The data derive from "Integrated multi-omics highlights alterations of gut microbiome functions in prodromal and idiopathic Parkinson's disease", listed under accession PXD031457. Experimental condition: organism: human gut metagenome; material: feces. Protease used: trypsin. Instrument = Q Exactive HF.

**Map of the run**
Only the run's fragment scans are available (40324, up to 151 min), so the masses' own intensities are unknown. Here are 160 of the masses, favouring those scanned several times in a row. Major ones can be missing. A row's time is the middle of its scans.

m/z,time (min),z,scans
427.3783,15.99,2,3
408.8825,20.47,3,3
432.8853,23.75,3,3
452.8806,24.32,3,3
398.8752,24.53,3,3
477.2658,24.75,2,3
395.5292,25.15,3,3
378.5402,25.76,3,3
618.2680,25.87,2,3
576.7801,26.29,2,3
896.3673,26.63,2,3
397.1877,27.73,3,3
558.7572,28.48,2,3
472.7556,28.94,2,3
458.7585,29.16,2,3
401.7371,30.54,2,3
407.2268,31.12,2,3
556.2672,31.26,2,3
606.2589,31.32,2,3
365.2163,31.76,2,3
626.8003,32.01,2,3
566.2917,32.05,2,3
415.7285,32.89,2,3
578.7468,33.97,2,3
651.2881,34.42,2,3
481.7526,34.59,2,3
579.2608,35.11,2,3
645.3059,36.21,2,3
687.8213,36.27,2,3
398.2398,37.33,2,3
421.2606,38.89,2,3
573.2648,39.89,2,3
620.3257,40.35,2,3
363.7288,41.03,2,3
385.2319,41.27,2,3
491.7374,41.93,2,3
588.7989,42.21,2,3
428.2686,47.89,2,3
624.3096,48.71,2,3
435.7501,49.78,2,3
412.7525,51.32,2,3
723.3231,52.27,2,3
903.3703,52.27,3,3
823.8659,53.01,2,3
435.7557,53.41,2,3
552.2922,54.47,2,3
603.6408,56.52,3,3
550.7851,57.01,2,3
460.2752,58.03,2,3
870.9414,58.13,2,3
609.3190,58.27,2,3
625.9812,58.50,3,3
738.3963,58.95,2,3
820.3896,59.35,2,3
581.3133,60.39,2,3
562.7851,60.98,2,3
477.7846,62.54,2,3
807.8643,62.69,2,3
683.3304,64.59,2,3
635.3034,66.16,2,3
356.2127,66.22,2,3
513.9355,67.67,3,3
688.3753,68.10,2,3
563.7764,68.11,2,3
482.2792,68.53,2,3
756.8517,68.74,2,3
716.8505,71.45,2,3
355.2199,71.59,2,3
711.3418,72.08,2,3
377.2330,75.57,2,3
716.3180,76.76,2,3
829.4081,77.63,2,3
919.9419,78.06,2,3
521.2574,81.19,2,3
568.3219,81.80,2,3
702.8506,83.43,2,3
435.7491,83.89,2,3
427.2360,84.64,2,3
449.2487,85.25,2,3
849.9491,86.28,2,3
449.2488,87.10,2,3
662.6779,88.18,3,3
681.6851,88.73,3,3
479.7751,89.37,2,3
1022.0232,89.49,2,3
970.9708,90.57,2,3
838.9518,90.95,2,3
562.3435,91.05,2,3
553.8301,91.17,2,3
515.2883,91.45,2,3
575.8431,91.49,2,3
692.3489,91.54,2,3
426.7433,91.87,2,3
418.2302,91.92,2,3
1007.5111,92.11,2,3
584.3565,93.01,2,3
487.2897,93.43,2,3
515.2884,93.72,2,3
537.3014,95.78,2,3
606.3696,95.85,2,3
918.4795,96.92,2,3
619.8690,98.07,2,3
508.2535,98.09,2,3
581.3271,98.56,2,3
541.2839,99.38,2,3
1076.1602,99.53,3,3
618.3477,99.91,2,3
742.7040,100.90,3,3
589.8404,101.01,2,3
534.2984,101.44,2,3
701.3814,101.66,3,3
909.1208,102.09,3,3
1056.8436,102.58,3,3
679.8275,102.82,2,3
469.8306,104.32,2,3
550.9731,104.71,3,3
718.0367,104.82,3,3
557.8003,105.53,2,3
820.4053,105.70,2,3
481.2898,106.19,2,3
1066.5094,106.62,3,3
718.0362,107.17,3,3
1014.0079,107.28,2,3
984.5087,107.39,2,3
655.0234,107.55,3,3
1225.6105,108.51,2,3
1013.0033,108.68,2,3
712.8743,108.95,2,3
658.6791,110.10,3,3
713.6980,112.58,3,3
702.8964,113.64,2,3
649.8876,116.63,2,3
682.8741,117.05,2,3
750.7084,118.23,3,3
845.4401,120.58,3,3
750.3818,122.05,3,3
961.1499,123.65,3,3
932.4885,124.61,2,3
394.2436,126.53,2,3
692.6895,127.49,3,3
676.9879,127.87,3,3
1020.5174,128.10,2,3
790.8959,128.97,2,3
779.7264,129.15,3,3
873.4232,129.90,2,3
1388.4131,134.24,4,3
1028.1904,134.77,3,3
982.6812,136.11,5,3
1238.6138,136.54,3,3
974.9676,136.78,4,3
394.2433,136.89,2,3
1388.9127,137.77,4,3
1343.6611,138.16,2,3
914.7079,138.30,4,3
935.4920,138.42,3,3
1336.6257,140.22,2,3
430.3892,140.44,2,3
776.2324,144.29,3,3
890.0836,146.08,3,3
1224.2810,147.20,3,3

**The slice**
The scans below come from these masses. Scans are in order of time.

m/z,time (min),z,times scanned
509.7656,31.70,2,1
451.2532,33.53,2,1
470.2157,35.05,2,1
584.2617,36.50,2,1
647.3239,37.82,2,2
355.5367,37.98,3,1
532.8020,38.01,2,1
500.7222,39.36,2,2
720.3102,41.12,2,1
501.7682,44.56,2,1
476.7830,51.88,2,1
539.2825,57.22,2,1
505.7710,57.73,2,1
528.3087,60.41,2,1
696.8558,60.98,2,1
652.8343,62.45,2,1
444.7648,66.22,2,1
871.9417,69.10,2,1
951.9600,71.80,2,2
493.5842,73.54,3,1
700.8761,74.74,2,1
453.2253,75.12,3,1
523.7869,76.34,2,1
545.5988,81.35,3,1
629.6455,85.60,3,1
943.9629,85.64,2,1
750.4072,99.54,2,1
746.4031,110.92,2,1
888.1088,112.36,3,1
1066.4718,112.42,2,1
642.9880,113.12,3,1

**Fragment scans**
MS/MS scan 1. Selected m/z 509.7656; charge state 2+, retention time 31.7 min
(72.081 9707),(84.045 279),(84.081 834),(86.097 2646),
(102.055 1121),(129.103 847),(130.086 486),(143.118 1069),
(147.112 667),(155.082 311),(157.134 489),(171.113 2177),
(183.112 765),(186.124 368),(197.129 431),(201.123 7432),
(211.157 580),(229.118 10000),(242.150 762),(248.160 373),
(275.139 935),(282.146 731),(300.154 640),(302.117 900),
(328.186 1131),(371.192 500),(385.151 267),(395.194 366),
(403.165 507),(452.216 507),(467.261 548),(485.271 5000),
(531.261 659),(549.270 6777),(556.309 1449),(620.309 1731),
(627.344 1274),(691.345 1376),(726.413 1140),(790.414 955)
Best candidate: VEVAAPGM(+15.99)TK 99%
Assignments: imm(V) 72.081; imm(E-18) 84.045; imm(K-17) 84.081; imm(E) 102.055; y1-18 129.103; y1-17 130.086; internal VA-28 143.118; y1 147.112; internal PG 155.082; internal VA 171.113; a2 201.123; b2 229.118; internal VAA 242.150; y2 248.160; y5(2+) 275.139; internal EVA-18 282.146; internal EVA 300.154; internal PGM(+15.99) 302.117; b3 328.186; internal EVAA 371.192; y3 395.194; internal PGM(+15.99)T 403.165; y4 452.216; y5-64 485.271; y5-18 531.261; y5 549.270; y6-64 556.309; y6 620.309; y7-64 627.344; y7 691.345; y8-64 726.413; y8 790.414

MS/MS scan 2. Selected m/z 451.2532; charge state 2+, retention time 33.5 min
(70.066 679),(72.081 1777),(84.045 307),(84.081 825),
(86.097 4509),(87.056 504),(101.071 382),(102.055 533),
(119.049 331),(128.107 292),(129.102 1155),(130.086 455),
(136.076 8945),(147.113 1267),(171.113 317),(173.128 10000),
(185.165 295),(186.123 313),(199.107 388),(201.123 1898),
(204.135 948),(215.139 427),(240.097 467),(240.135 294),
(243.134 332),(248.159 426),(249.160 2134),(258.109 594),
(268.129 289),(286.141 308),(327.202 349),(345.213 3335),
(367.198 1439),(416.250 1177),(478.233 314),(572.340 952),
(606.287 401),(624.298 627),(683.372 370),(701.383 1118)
Best candidate: SLEGVAPTK 99%
Assignments: imm(P) 70.066; imm(V) 72.081; imm(E-18) 84.045; imm(K-17) 84.081; imm(L/I) 86.097; imm(E) 102.055; y1-18 129.102; y1-17 130.086; y1 147.113; internal VA 171.113; a2 173.128; internal PT 199.107; b2 201.123; internal LE-28 215.139; internal LE 243.134; y2 248.159; y5-18(2+) 249.160; internal EGV-18 268.129; internal EGV 286.141; y3-18 327.202; y3 345.213; y4 416.250; y6 572.340; y7-18 683.372; y7 701.383

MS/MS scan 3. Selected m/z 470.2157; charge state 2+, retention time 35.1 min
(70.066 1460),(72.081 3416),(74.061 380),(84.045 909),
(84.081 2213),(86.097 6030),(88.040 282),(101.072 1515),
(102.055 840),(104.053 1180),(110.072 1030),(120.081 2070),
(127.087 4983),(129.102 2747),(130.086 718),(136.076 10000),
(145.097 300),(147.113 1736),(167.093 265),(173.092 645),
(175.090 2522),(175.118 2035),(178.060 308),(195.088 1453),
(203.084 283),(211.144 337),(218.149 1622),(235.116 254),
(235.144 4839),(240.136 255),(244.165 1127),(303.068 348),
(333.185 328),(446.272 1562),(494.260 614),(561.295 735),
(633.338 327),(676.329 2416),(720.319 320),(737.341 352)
Best candidate: AMQDFEAK 90%
Assignments: imm(E-18) 84.045; imm(K-17) 84.081; imm(D) 88.040; imm(Q) 101.072; imm(E) 102.055; imm(M) 104.053; imm(F) 120.081; y1-18 129.102; y1-17 130.086; y1 147.113; a2 175.090; b2 203.084; y2 218.149; y4 494.260; y6-17 720.319; y6 737.341

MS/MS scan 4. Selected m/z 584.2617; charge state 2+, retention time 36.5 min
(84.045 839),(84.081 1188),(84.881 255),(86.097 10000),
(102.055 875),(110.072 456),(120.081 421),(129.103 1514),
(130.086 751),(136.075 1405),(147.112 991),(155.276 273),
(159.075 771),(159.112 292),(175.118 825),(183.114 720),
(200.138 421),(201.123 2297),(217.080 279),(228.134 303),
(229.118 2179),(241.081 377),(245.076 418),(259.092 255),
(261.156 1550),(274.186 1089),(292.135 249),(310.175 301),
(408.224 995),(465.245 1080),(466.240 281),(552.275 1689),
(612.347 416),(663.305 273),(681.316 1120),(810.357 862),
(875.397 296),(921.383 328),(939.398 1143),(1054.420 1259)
Best candidate: IDEEESGFGGK 99%
Assignments: imm(E-18) 84.045; imm(K-17) 84.081; imm(L/I) 86.097; imm(E) 102.055; imm(F) 120.081; y1-18 129.103; y1-17 130.086; y1 147.112; a2 201.123; internal ES 217.080; b2 229.118; internal EE-18 241.081; internal DE 245.076; internal EE 259.092; y3 261.156; y4 408.224; y5 465.245; y6 552.275; y7-18 663.305; y7 681.316; y8 810.357; y9-18 921.383; y9 939.398; y10 1054.420

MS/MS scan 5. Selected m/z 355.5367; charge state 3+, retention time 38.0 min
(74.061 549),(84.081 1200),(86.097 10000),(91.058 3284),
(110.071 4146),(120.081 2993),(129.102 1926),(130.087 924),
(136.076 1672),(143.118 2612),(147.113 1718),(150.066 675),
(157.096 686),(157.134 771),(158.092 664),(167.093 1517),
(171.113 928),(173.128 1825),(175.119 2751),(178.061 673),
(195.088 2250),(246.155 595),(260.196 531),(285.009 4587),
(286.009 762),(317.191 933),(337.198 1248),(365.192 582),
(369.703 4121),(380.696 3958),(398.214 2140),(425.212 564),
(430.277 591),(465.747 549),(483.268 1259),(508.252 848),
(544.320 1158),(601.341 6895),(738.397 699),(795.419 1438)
Best candidate: VGLGHGNLAAR 99%
Assignments: imm(L/I) 86.097; imm(H) 110.071; a2 129.102; internal GL-28 143.118; b2 157.096; y1-17 158.092; internal GH-28 167.093; internal GL 171.113; y1 175.119; internal GH 195.088; y2 246.155; y3 317.191; internal GLGH 365.192; y7(2+) 369.703; y8(2+) 398.214; y4 430.277; y10(2+) 483.268; y5 544.320; y6 601.341; y7 738.397; y8 795.419

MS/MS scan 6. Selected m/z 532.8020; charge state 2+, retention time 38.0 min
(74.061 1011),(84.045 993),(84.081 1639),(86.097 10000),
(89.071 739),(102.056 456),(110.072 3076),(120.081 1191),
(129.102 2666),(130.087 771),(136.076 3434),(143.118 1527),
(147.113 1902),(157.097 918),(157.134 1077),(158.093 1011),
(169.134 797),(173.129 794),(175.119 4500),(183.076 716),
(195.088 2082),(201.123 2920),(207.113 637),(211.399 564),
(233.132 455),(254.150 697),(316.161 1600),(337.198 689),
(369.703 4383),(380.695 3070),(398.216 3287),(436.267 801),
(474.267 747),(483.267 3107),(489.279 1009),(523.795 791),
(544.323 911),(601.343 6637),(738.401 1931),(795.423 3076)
The same neutral mass as scan 5, in a different charge state and at about the same time. Recurring here: that scan's y1, y5, y6, y7, y7(2+), y8, y8(2+) and y10(2+).
Best candidate: VGLGHGNLAAR 99%
Assignments: imm(L/I) 86.097; imm(H) 110.072; a2 129.102; b2 157.097; y1-17 158.093; y1 175.119; internal GH 195.088; y7(2+) 369.703; y8(2+) 398.216; y10(2+) 483.267; prec-18(2+) 523.795; y5 544.323; y6 601.343; y7 738.401; y8 795.423

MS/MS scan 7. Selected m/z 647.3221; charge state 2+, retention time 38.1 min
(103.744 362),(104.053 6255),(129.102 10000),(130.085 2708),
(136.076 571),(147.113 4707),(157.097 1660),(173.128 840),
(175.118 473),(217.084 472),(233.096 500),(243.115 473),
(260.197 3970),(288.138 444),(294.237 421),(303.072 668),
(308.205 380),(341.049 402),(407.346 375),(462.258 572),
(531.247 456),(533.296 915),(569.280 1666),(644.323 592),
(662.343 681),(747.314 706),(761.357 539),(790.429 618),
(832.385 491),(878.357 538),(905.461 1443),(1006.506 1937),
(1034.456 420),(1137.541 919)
Best candidate: GVMTDKEASDLK 99%
Assignments: imm(M) 104.053; a2 129.102; y1-17 130.085; y1 147.113; b2 157.097; internal TD 217.084; internal MT 233.096; y2 260.197; b3 288.138; y4 462.258; y5 533.296; y10(2+) 569.280; y6-18 644.323; y6 662.343; b7 761.357; y7 790.429; b8 832.385; y8 905.461; y9 1006.506; b10 1034.456; y10 1137.541

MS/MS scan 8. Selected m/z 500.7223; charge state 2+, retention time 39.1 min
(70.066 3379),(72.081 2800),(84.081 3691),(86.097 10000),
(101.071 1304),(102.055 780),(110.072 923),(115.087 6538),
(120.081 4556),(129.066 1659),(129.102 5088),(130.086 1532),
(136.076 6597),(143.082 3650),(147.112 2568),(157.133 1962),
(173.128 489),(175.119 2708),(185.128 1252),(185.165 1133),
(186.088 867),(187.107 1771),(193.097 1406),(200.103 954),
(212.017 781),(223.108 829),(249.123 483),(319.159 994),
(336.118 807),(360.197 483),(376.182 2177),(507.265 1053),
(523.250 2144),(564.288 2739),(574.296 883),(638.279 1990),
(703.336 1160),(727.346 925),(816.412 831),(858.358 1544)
Best candidate: AAGYDFGGDK 99%
Assignments: imm(K-17) 84.081; internal AG-28 101.071; a2 115.087; imm(F) 120.081; internal AG 129.066; y1-18 129.102; y1-17 130.086; imm(Y) 136.076; b2 143.082; y1 147.112; b3 200.103; y3 319.159; internal GYD 336.118; y4 376.182; y5 523.250; y6 638.279; y8 858.358

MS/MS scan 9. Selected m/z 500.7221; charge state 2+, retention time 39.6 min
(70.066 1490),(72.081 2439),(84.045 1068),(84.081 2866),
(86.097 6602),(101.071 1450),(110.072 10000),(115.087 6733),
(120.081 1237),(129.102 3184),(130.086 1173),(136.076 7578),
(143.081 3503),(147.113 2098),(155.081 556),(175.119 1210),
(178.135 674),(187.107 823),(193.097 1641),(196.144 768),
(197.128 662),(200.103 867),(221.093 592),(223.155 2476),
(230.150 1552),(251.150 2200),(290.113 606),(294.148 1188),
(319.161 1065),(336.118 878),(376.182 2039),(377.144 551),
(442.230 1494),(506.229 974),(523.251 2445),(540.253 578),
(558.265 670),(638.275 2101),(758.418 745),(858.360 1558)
The same precursor as scan 8. Shared peaks include scan 8's b2, b3, y1, y3, y4, y5, y6 and y8.
Best candidate: AAGYDFGGDK 99%
Assignments: imm(K-17) 84.081; a2 115.087; imm(F) 120.081; y1-18 129.102; y1-17 130.086; imm(Y) 136.076; b2 143.081; y1 147.113; internal GY-28 193.097; b3 200.103; internal GY 221.093; y3 319.161; internal GYD 336.118; y4 376.182; internal DFGG 377.144; y5-17 506.229; y5 523.251; y6 638.275; y8 858.360

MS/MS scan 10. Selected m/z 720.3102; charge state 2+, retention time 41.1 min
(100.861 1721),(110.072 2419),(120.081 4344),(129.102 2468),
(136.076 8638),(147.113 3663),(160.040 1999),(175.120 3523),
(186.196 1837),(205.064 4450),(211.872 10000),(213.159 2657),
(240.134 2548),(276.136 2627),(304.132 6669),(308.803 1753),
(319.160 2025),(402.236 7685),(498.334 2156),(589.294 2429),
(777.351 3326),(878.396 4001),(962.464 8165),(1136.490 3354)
Best candidate: M(+15.99)GVEETGMGNVGDK 99%
Assignments: y1-18 129.102; y1 147.113; b2 205.064; b3-64 240.134; a3 276.136; b3 304.132; y3 319.160; y6 589.294; y8 777.351; y9 878.396; y11 1136.490

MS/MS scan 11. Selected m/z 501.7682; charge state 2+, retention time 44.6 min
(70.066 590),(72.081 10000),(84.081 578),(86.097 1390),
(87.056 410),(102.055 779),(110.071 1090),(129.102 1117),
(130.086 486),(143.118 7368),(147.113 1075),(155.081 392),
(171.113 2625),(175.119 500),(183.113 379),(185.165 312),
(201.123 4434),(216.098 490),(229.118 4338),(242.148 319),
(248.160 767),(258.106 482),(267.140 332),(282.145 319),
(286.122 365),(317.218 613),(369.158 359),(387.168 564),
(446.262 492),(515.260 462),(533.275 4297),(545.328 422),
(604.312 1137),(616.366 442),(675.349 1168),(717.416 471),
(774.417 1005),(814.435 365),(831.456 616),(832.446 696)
Compared with scan 1, the neutral mass is about 15.99 Da lighter. Shared peaks include that scan's b2, y1 and y2. Moved by the same mass, divided by the ion's charge: scan 1's y5 to 533.275, y5(2+) to 267.140, y6 to 604.312, y7 to 675.349, y8 to 774.417.
Best candidate: VEVAAPGMTK 99%
Assignments: imm(P) 70.066; imm(V) 72.081; imm(K-17) 84.081; imm(E) 102.055; y1-18 129.102; y1-17 130.086; internal VA-28 143.118; y1 147.113; internal PG 155.081; internal VA 171.113; a2 201.123; b2 229.118; internal VAA 242.148; y2 248.160; y5(2+) 267.140; internal PGM 286.122; internal PGMT 387.168; y5-18 515.260; y5 533.275; y6 604.312; y7 675.349; y8 774.417

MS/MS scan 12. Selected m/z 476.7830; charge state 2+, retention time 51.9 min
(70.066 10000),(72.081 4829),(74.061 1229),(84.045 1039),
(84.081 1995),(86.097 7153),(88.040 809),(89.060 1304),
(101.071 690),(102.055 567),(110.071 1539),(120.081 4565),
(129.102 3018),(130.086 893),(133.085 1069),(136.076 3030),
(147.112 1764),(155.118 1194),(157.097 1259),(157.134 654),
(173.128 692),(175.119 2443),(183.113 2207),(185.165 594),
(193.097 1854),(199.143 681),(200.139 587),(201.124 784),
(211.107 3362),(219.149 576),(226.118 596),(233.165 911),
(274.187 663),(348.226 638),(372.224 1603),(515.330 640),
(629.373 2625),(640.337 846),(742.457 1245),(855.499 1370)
Best candidate: (-17.03)-QVINLLNR 85%
Assignments: imm(V) 72.081; a1 84.045; imm(L/I) 86.097; imm(Q) 101.071; y1 175.119; a2 183.113; b2-18 193.097; b2 211.107; y4 515.330; y5 629.373; y6 742.457

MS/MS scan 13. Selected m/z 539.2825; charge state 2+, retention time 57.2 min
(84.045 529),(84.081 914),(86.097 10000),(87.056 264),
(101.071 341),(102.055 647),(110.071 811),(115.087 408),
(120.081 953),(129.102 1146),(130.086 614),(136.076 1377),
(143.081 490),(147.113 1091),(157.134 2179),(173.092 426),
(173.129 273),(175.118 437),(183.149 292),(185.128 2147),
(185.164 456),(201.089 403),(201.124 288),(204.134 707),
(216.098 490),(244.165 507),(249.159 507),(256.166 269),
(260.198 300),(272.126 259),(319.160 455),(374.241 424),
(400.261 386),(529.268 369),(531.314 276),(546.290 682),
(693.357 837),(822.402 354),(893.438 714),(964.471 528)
Best candidate: IAAEFGDNIK 99%
Assignments: imm(E-18) 84.045; imm(K-17) 84.081; imm(L/I) 86.097; imm(N) 87.056; imm(E) 102.055; internal AA-28 115.087; imm(F) 120.081; y1-18 129.102; y1-17 130.086; internal AA 143.081; y1 147.113; a2 157.134; internal AE-28 173.092; b2 185.128; internal AE 201.089; b3 256.166; y2 260.198; internal AAE 272.126; y3 374.241; y5-17 529.268; y5 546.290; y6 693.357; y7 822.402; y8 893.438; y9 964.471

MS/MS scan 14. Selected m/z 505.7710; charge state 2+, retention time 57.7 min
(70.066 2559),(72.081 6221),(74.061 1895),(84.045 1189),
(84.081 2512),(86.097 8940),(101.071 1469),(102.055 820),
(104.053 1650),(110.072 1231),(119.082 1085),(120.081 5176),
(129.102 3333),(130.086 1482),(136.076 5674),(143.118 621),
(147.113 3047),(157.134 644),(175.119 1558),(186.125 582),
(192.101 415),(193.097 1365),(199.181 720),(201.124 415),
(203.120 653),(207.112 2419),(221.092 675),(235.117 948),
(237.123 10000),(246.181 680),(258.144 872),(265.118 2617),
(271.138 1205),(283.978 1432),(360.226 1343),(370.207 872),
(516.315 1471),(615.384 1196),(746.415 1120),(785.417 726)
Best candidate: TYMVGVNVK 99%
Assignments: imm(V) 72.081; a1 74.061; imm(K-17) 84.081; imm(M) 104.053; y1-18 129.102; y1-17 130.086; imm(Y) 136.076; y1 147.113; a2 237.123; y2 246.181; b2 265.118; internal GVN 271.138; y3 360.226; internal VGVN 370.207; y5 516.315; y6 615.384; y7 746.415

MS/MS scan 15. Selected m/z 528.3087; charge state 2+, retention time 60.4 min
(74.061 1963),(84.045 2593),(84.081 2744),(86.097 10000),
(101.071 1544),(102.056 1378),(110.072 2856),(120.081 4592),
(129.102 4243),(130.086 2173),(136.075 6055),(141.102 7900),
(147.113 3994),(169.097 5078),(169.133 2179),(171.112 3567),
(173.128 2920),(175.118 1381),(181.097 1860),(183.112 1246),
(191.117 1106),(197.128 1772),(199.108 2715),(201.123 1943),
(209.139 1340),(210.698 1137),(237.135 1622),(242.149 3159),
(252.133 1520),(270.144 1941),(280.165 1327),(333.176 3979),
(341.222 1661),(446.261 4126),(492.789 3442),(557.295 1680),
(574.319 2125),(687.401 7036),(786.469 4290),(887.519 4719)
Best candidate: APTVLQIGEK 99%
Assignments: imm(T) 74.061; imm(E-18) 84.045; imm(K-17) 84.081; imm(L/I) 86.097; imm(Q) 101.071; imm(E) 102.056; y1-18 129.102; y1-17 130.086; a2 141.102; y1 147.113; b2 169.097; internal IG 171.112; internal TV-28 173.128; internal PT-18 181.097; internal TV-18 183.112; internal PT 199.108; internal TV 201.123; a3 242.149; b3-18 252.133; b3 270.144; y3 333.176; internal VLQ 341.222; y4 446.261; y9(2+) 492.789; y5-17 557.295; y5 574.319; y6 687.401; y7 786.469; y8 887.519

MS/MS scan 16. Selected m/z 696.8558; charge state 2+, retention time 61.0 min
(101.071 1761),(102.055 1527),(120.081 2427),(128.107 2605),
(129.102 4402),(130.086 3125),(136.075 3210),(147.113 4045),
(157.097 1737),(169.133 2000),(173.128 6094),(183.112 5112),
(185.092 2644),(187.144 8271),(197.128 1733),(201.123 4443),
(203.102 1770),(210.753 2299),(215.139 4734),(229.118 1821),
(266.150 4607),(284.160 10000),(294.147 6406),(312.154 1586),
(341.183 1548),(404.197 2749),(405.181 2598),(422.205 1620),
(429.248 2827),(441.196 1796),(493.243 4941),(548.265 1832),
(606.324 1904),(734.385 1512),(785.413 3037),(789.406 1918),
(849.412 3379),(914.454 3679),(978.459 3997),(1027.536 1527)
Best candidate: VTTLEDQLAQM(+15.99)K 99%
Assignments: imm(Q) 101.071; imm(E) 102.055; y1-18 129.102; y1-17 130.086; y1 147.113; a2 173.128; b2-18 183.112; internal TT-18 185.092; internal TL-28 187.144; internal TL-18 197.128; b2 201.123; internal TT 203.102; internal TL 215.139; b3-18 284.160; y2 294.147; y3-18 404.197; y3-17 405.181; y3 422.205; y4-64 429.248; y4 493.243; y5 606.324; y6 734.385; y7-64 785.413; y7 849.412; y8-64 914.454; y8 978.459; y9-64 1027.536

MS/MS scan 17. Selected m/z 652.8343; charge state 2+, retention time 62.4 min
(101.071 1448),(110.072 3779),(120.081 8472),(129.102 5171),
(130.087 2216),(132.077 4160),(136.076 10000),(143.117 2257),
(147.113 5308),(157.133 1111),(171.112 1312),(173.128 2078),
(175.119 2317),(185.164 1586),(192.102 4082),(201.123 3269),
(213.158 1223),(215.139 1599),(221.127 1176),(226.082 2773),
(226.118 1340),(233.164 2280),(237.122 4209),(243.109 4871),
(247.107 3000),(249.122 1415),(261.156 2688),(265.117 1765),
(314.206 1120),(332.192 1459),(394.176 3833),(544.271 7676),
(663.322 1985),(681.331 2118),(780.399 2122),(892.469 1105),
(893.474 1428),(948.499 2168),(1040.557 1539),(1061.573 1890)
Best candidate: YTFLVHPDANK 99%
Assignments: imm(H) 110.072; imm(F) 120.081; y1-18 129.102; y1-17 130.087; imm(Y) 136.076; y1 147.113; internal LV-28 185.164; internal LV 213.158; internal TF-28 221.127; a2 237.122; b2-18 247.107; internal TF 249.122; y2 261.156; b2 265.117; y3 332.192; b3-18 394.176; y5 544.271; y6-18 663.322; y6 681.331; y7 780.399; y8 893.474; y9 1040.557

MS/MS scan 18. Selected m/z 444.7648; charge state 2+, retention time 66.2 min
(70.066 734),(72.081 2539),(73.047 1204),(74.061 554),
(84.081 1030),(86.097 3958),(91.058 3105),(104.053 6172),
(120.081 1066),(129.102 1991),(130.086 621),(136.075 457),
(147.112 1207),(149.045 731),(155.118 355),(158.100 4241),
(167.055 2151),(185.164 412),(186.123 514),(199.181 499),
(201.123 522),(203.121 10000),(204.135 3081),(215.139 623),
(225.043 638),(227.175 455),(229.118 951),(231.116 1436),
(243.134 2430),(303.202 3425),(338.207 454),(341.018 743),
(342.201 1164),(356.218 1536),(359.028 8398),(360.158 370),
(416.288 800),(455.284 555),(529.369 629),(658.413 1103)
Best candidate: MVELIVGK 99%
Assignments: imm(V) 72.081; imm(K-17) 84.081; imm(L/I) 86.097; imm(M) 104.053; y1-18 129.102; y1-17 130.086; y1 147.112; y2-18 186.123; internal LI-28 199.181; internal VE-28 201.123; a2 203.121; y2 204.135; internal EL-28 215.139; internal LI 227.175; internal VE 229.118; b2 231.116; internal EL 243.134; y3 303.202; internal ELI-18 338.207; internal VEL 342.201; internal ELI 356.218; b3 360.158; y4 416.288; internal VELI 455.284; y5 529.369; y6 658.413

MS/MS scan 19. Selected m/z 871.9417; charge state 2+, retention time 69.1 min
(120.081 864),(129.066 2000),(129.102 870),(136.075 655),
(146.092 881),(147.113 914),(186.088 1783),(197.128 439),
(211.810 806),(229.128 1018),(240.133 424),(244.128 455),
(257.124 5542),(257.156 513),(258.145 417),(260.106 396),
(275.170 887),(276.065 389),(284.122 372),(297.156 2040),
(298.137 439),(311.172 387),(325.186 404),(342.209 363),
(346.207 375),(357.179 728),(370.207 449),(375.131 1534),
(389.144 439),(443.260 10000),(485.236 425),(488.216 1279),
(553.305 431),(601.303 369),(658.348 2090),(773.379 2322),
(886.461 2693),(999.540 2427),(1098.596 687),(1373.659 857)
Best candidate: AGQIDC(+57.02)VIIDSQPAQK 99%
Assignments: b2 129.066; y1-18 129.102; y1 147.113; internal GQ 186.088; a3 229.128; b3 257.124; y2-18 257.156; y2-17 258.145; internal C(+57.02)V 260.106; y2 275.170; internal DC(+57.02) 276.065; internal QPA 297.156; a4 342.209; y3 346.207; internal QID 357.179; b4 370.207; internal DC(+57.02)V 375.131; internal IDC(+57.02) 389.144; y4 443.260; b5 485.236; internal IDC(+57.02)V 488.216; y6 658.348; y7 773.379; y8 886.461; y9 999.540; y10 1098.596; y12 1373.659

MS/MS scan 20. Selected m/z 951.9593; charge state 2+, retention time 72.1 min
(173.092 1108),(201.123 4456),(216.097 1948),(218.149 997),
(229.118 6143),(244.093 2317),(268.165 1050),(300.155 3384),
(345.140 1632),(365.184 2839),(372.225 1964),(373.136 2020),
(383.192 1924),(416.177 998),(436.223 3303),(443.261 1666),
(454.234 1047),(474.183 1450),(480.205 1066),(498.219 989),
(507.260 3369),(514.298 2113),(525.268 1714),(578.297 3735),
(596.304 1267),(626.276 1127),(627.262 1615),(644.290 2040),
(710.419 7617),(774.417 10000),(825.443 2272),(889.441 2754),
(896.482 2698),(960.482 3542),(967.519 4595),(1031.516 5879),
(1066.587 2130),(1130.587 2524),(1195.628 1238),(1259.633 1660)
Best candidate: DLATNEEVAADPVAAAM(+15.99)AK 99%
Assignments: internal AT 173.092; a2 201.123; internal TN 216.097; y2 218.149; b2 229.118; internal NE 244.093; internal PVA 268.165; b3 300.155; internal TNE 345.140; y3 365.184; y4-64 372.225; internal NEE 373.136; b4-18 383.192; internal ATNE 416.177; y4 436.223; y5-64 443.261; internal TNEE 474.183; b5-17 498.219; y5 507.260; y6-64 514.298; y6 578.297; b6-18 626.276; b6-17 627.262; b6 644.290; y8-64 710.419; y8 774.417; y9-64 825.443; y9 889.441; y10-64 896.482; y10 960.482; y11-64 967.519; y11 1031.516; y12-64 1066.587; y12 1130.587; y13-64 1195.628; y13 1259.633

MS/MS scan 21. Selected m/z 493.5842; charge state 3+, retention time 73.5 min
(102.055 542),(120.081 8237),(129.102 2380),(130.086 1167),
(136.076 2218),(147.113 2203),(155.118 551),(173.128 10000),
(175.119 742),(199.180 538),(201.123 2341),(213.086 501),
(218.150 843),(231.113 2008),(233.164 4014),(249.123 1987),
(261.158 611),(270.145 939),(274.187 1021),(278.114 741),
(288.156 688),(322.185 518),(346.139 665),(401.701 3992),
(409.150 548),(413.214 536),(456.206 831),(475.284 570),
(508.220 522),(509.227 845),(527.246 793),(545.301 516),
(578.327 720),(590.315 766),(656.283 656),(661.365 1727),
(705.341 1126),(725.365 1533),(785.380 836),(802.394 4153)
Best candidate: EFSISIPDDKAEK 90%
Assignments: a1 102.055; imm(F) 120.081; y1-18 129.102; y1-17 130.086; y1 147.113; a2 249.123; internal SIS-18 270.145; internal SIS 288.156; b3-18 346.139; y7(2+) 401.701; internal PDDK 456.206; y4 475.284; internal PDDKA 527.246; y5 590.315; internal PDDKAE 656.283; y6 705.341; y7 802.394

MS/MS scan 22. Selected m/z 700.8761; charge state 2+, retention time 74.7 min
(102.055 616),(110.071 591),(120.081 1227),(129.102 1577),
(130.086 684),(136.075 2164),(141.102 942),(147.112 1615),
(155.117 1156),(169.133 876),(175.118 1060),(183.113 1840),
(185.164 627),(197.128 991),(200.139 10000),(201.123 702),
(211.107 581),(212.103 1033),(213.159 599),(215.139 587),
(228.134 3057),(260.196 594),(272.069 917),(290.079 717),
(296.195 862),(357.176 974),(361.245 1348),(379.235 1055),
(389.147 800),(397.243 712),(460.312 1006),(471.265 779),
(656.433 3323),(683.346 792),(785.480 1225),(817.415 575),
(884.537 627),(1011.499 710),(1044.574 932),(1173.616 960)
Best candidate: NIEC(+57.02)VEPVVTIK 99%
Assignments: imm(E) 102.055; y1-18 129.102; y1-17 130.086; y1 147.112; internal PV-28 169.133; internal VT-18 183.113; internal PV 197.128; a2 200.139; internal VT 201.123; b2-17 211.107; internal TI 215.139; b2 228.134; y2 260.196; internal EC(+57.02)-18 272.069; internal EC(+57.02) 290.079; internal PVV 296.195; b3 357.176; y3 361.245; internal EC(+57.02)V 389.147; internal PVVT 397.243; y4 460.312; y6 656.433; y7 785.480; y8 884.537; y9 1044.574; y10 1173.616

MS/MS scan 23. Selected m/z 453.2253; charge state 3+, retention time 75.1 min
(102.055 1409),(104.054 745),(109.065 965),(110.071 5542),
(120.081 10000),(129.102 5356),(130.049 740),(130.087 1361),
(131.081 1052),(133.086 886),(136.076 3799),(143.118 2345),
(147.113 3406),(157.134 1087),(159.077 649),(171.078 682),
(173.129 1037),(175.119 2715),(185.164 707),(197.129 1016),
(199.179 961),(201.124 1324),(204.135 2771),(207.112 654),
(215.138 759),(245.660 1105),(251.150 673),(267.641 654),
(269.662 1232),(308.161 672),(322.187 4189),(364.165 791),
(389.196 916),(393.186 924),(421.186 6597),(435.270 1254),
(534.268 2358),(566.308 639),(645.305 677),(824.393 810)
Best candidate: ALHLMEELGC(+57.02)GK 99%
Assignments: imm(E) 102.055; imm(M) 104.054; imm(H) 110.071; y1-18 129.102; y1-17 130.087; y1 147.113; a2 157.134; y2 204.135; internal LH 251.150; y5(2+) 267.641; b3 322.187; y3 364.165; y4 421.186; b4 435.270; y5 534.268; b5 566.308; y6-18 645.305; b7 824.393

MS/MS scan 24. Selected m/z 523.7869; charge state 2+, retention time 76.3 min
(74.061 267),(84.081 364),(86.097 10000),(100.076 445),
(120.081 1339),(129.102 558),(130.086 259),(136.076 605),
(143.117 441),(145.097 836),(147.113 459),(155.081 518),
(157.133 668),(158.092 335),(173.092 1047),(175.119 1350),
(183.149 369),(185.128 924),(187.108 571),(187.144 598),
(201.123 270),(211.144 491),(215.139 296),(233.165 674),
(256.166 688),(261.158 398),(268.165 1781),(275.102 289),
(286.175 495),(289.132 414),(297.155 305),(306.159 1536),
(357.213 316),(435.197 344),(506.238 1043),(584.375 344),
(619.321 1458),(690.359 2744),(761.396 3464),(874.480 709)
Best candidate: ATIAALAEMR 99%
Assignments: imm(T) 74.061; imm(L/I) 86.097; a2 145.097; b2-18 155.081; internal IA-28 157.133; y1-17 158.092; b2 173.092; y1 175.119; internal IA 185.128; internal TI-28 187.144; internal TI 215.139; internal IAA 256.166; b3-18 268.165; b3 286.175; y2-17 289.132; y2 306.159; b4 357.213; y3 435.197; y4 506.238; y5 619.321; y6 690.359; y7 761.396; y8 874.480

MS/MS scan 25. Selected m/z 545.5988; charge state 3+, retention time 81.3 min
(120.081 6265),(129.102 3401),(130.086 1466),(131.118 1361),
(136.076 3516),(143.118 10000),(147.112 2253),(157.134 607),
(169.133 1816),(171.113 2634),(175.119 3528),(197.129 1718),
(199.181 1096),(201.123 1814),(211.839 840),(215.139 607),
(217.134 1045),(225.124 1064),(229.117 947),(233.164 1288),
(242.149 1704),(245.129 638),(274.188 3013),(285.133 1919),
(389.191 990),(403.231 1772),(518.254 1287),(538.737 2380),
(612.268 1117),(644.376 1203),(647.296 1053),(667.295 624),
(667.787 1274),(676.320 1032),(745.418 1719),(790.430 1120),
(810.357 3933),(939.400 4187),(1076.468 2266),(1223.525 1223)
Best candidate: GLLQFHEYEDEVR 99%
Assignments: imm(F) 120.081; imm(Y) 136.076; a2 143.118; b2 171.113; y1 175.119; internal EV-28 201.123; internal EV 229.117; internal LQ 242.149; y2 274.188; internal FH 285.133; y3 403.231; y4 518.254; y8(2+) 538.737; y9(2+) 612.268; y5 647.296; y10-18(2+) 667.295; y10-17(2+) 667.787; y6 810.357; y7 939.400; y8 1076.468; y9 1223.525

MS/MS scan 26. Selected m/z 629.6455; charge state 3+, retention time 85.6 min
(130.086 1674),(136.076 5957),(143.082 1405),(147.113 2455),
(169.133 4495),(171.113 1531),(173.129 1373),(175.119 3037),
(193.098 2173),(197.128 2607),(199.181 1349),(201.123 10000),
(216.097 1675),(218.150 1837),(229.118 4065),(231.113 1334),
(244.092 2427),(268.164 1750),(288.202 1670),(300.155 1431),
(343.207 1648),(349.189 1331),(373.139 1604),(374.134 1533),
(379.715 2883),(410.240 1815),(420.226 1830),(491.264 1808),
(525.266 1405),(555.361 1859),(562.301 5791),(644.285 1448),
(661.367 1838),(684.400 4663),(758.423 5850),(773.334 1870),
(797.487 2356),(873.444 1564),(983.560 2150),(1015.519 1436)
Against scan 20, this peptide measures about 15.99 Da lighter. Recurring here: scan 20's b2, b3, b6 and y2. Shifted by that mass: that scan's y3 to 349.189, y4 to 420.226, y5 to 491.264, y6 to 562.301, y8 to 758.423.
Best candidate: DLATNEEVAADPVAAAMAK 99%
Assignments: y1-17 130.086; internal AA 143.082; y1 147.113; internal PV-28 169.133; internal VA 171.113; internal PV 197.128; a2 201.123; internal TN 216.097; y2 218.150; b2 229.118; internal NE 244.092; internal PVA 268.164; b3 300.155; y3 349.189; internal NEE 373.139; y8(2+) 379.715; internal PVAAA 410.240; y4 420.226; y5 491.264; y6 562.301; b6 644.285; y7 661.367; y8 758.423; b7 773.334; y9 873.444; y11 1015.519

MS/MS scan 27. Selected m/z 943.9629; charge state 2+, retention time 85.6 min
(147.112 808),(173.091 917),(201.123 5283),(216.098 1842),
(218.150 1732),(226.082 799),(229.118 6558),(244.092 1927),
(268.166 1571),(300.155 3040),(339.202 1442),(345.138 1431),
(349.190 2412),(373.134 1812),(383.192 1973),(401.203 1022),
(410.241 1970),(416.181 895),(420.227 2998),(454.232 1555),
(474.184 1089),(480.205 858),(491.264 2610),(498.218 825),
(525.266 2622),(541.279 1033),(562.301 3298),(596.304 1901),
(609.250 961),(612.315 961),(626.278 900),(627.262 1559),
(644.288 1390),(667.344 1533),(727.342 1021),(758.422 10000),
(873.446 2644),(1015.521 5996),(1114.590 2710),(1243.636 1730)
The same neutral mass as scan 26, in a different charge state and at about the same time. The peaks in common include scan 26's y2, y3, y4, y5, y6, y8, y9 and y11.
Best candidate: DLATNEEVAADPVAAAMAK 99%
Assignments: y1 147.112; internal AT 173.091; a2 201.123; internal TN 216.098; y2 218.150; internal NE-18 226.082; b2 229.118; internal NE 244.092; internal PVA 268.166; b3 300.155; internal PVAA 339.202; internal TNE 345.138; y3 349.190; internal NEE 373.134; b4-18 383.192; b4 401.203; internal PVAAA 410.241; internal ATNE 416.181; y4 420.227; internal TNEE 474.184; y5 491.264; b5-17 498.218; internal PVAAAM 541.279; y6 562.301; b6-18 626.278; b6-17 627.262; b6 644.288; y8 758.422; y9 873.446; y11 1015.521; y12 1114.590; y13 1243.636

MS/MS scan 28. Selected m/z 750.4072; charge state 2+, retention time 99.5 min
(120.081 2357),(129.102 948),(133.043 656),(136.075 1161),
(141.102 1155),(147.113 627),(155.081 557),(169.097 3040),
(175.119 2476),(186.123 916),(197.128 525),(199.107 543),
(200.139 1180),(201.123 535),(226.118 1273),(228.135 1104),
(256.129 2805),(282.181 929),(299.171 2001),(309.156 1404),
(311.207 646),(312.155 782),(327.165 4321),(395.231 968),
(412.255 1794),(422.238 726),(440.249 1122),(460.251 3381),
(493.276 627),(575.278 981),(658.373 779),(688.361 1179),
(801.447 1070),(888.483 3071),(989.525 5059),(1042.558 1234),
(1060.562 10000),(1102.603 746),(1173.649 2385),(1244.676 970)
Best candidate: TGPAIATSLIDLGDR 99%
Assignments: internal PA-28 141.102; internal GP 155.081; internal PA 169.097; y1 175.119; internal SL 201.123; internal GPA 226.118; a3 228.135; b3 256.129; internal PAI 282.181; a4 299.171; b4-18 309.156; b4 327.165; a5 412.255; b5-18 422.238; b5 440.249; y4 460.251; b6-18 493.276; y5 575.278; y6 688.361; y7 801.447; y8 888.483; y9 989.525; y10-18 1042.558; y10 1060.562; y11 1173.649; y12 1244.676

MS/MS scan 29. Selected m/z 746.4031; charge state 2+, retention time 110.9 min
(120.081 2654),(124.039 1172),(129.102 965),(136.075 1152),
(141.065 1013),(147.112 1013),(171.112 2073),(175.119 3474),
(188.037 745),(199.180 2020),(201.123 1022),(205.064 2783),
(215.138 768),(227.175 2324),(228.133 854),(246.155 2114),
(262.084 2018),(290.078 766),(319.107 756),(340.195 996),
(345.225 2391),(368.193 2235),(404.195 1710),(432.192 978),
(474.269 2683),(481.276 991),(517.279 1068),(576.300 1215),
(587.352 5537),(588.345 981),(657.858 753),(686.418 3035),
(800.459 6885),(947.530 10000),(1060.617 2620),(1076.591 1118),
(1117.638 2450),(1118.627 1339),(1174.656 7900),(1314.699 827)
Best candidate: IGM(+15.99)GGLFNVLEVAR 99%
Assignments: imm(F) 120.081; b2 171.112; y1 175.119; internal GM(+15.99) 205.064; internal GGL 228.133; y2 246.155; internal GM(+15.99)G 262.084; internal GM(+15.99)GG 319.107; y3 345.225; b5-64 368.193; a5 404.195; b5 432.192; y4 474.269; b6-64 481.276; y5 587.352; y5 isotope 588.345; y6 686.418; y7 800.459; y8 947.530; y9 1060.617; y10 1117.638; y10 isotope 1118.627; y11 1174.656; y13-64 1314.699

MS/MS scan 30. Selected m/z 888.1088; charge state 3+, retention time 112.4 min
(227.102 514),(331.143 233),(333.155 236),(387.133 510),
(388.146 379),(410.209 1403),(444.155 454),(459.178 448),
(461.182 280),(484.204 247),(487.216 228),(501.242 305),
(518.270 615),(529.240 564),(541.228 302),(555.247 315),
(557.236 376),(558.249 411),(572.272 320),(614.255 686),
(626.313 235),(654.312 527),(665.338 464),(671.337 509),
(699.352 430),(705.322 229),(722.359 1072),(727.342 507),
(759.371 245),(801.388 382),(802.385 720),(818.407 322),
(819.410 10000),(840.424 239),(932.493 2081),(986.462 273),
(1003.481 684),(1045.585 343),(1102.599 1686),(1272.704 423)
Best candidate: unknown

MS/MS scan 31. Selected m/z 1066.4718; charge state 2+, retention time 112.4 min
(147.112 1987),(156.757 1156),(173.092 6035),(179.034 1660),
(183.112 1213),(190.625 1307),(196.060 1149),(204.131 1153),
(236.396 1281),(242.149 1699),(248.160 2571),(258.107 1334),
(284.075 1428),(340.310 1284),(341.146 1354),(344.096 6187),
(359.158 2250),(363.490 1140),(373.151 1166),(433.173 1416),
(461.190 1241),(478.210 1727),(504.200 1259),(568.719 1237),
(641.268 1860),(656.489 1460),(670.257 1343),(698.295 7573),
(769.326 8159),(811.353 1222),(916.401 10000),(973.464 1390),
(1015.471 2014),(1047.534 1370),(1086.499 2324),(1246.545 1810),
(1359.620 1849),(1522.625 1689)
Best candidate: TAADYSYLC(+57.02)AVFAGYDDTK selected as M+1 99%
Assignments: y1 147.112; b2 173.092; y2 248.160; internal AAD 258.107; b4-18 341.146; b4 359.158; y4-17 461.190; y4 478.210; b5-18 504.200; y5 641.268; y6 698.295; y7 769.326; y8 916.401; y9 1015.471; y10 1086.499; y11 1246.545; y12 1359.620

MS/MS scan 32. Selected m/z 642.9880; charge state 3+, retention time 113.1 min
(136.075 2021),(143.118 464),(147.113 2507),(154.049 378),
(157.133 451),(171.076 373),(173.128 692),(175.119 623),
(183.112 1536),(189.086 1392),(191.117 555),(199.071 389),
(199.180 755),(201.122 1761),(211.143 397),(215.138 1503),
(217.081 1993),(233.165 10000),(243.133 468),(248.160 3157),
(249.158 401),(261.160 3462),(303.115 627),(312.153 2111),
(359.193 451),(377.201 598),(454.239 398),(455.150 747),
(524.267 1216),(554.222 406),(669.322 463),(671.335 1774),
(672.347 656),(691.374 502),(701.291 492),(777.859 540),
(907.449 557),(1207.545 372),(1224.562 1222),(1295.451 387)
Best candidate: FLLSELSDDHVFFETK 99%
Assignments: y1 147.113; internal LS-28 173.128; internal LS-18 183.112; internal SE-28 189.086; internal SE-18 199.071; internal LS 201.122; internal EL-28 215.138; internal SE 217.081; a2 233.165; internal EL 243.133; y2 248.160; b2 261.160; y3-18 359.193; y3 377.201; y7(2+) 454.239; internal SDDH 455.150; y4 524.267; y11(2+) 669.322; y5 671.335; y5 isotope 672.347; y7 907.449; y10-17 1207.545; y10 1224.562

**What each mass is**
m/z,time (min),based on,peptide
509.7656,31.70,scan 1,VEVAAPGM(+15.99)TK
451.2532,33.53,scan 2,SLEGVAPTK
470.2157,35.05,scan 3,AMQDFEAK
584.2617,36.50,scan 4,IDEEESGFGGK
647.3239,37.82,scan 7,GVMTDKEASDLK
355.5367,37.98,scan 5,VGLGHGNLAAR
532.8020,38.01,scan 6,VGLGHGNLAAR
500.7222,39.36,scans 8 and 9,AAGYDFGGDK
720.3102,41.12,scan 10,M(+15.99)GVEETGMGNVGDK
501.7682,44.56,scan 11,VEVAAPGMTK
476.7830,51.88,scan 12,(-17.03)-QVINLLNR
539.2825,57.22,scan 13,IAAEFGDNIK
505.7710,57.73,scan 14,TYMVGVNVK
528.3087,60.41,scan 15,APTVLQIGEK
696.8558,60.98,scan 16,VTTLEDQLAQM(+15.99)K
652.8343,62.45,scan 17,YTFLVHPDANK
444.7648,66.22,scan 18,MVELIVGK
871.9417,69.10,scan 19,AGQIDC(+57.02)VIIDSQPAQK
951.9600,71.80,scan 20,DLATNEEVAADPVAAAM(+15.99)AK
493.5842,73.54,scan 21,EFSISIPDDKAEK
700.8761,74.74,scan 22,NIEC(+57.02)VEPVVTIK
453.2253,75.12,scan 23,ALHLMEELGC(+57.02)GK
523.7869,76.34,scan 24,ATIAALAEMR
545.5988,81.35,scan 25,GLLQFHEYEDEVR
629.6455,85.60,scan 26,DLATNEEVAADPVAAAMAK
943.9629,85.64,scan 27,DLATNEEVAADPVAAAMAK
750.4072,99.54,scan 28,TGPAIATSLIDLGDR
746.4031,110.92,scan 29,IGM(+15.99)GGLFNVLEVAR
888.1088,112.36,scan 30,no label
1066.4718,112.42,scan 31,TAADYSYLC(+57.02)AVFAGYDDTK selected as M+1
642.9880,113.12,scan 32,FLLSELSDDHVFFETK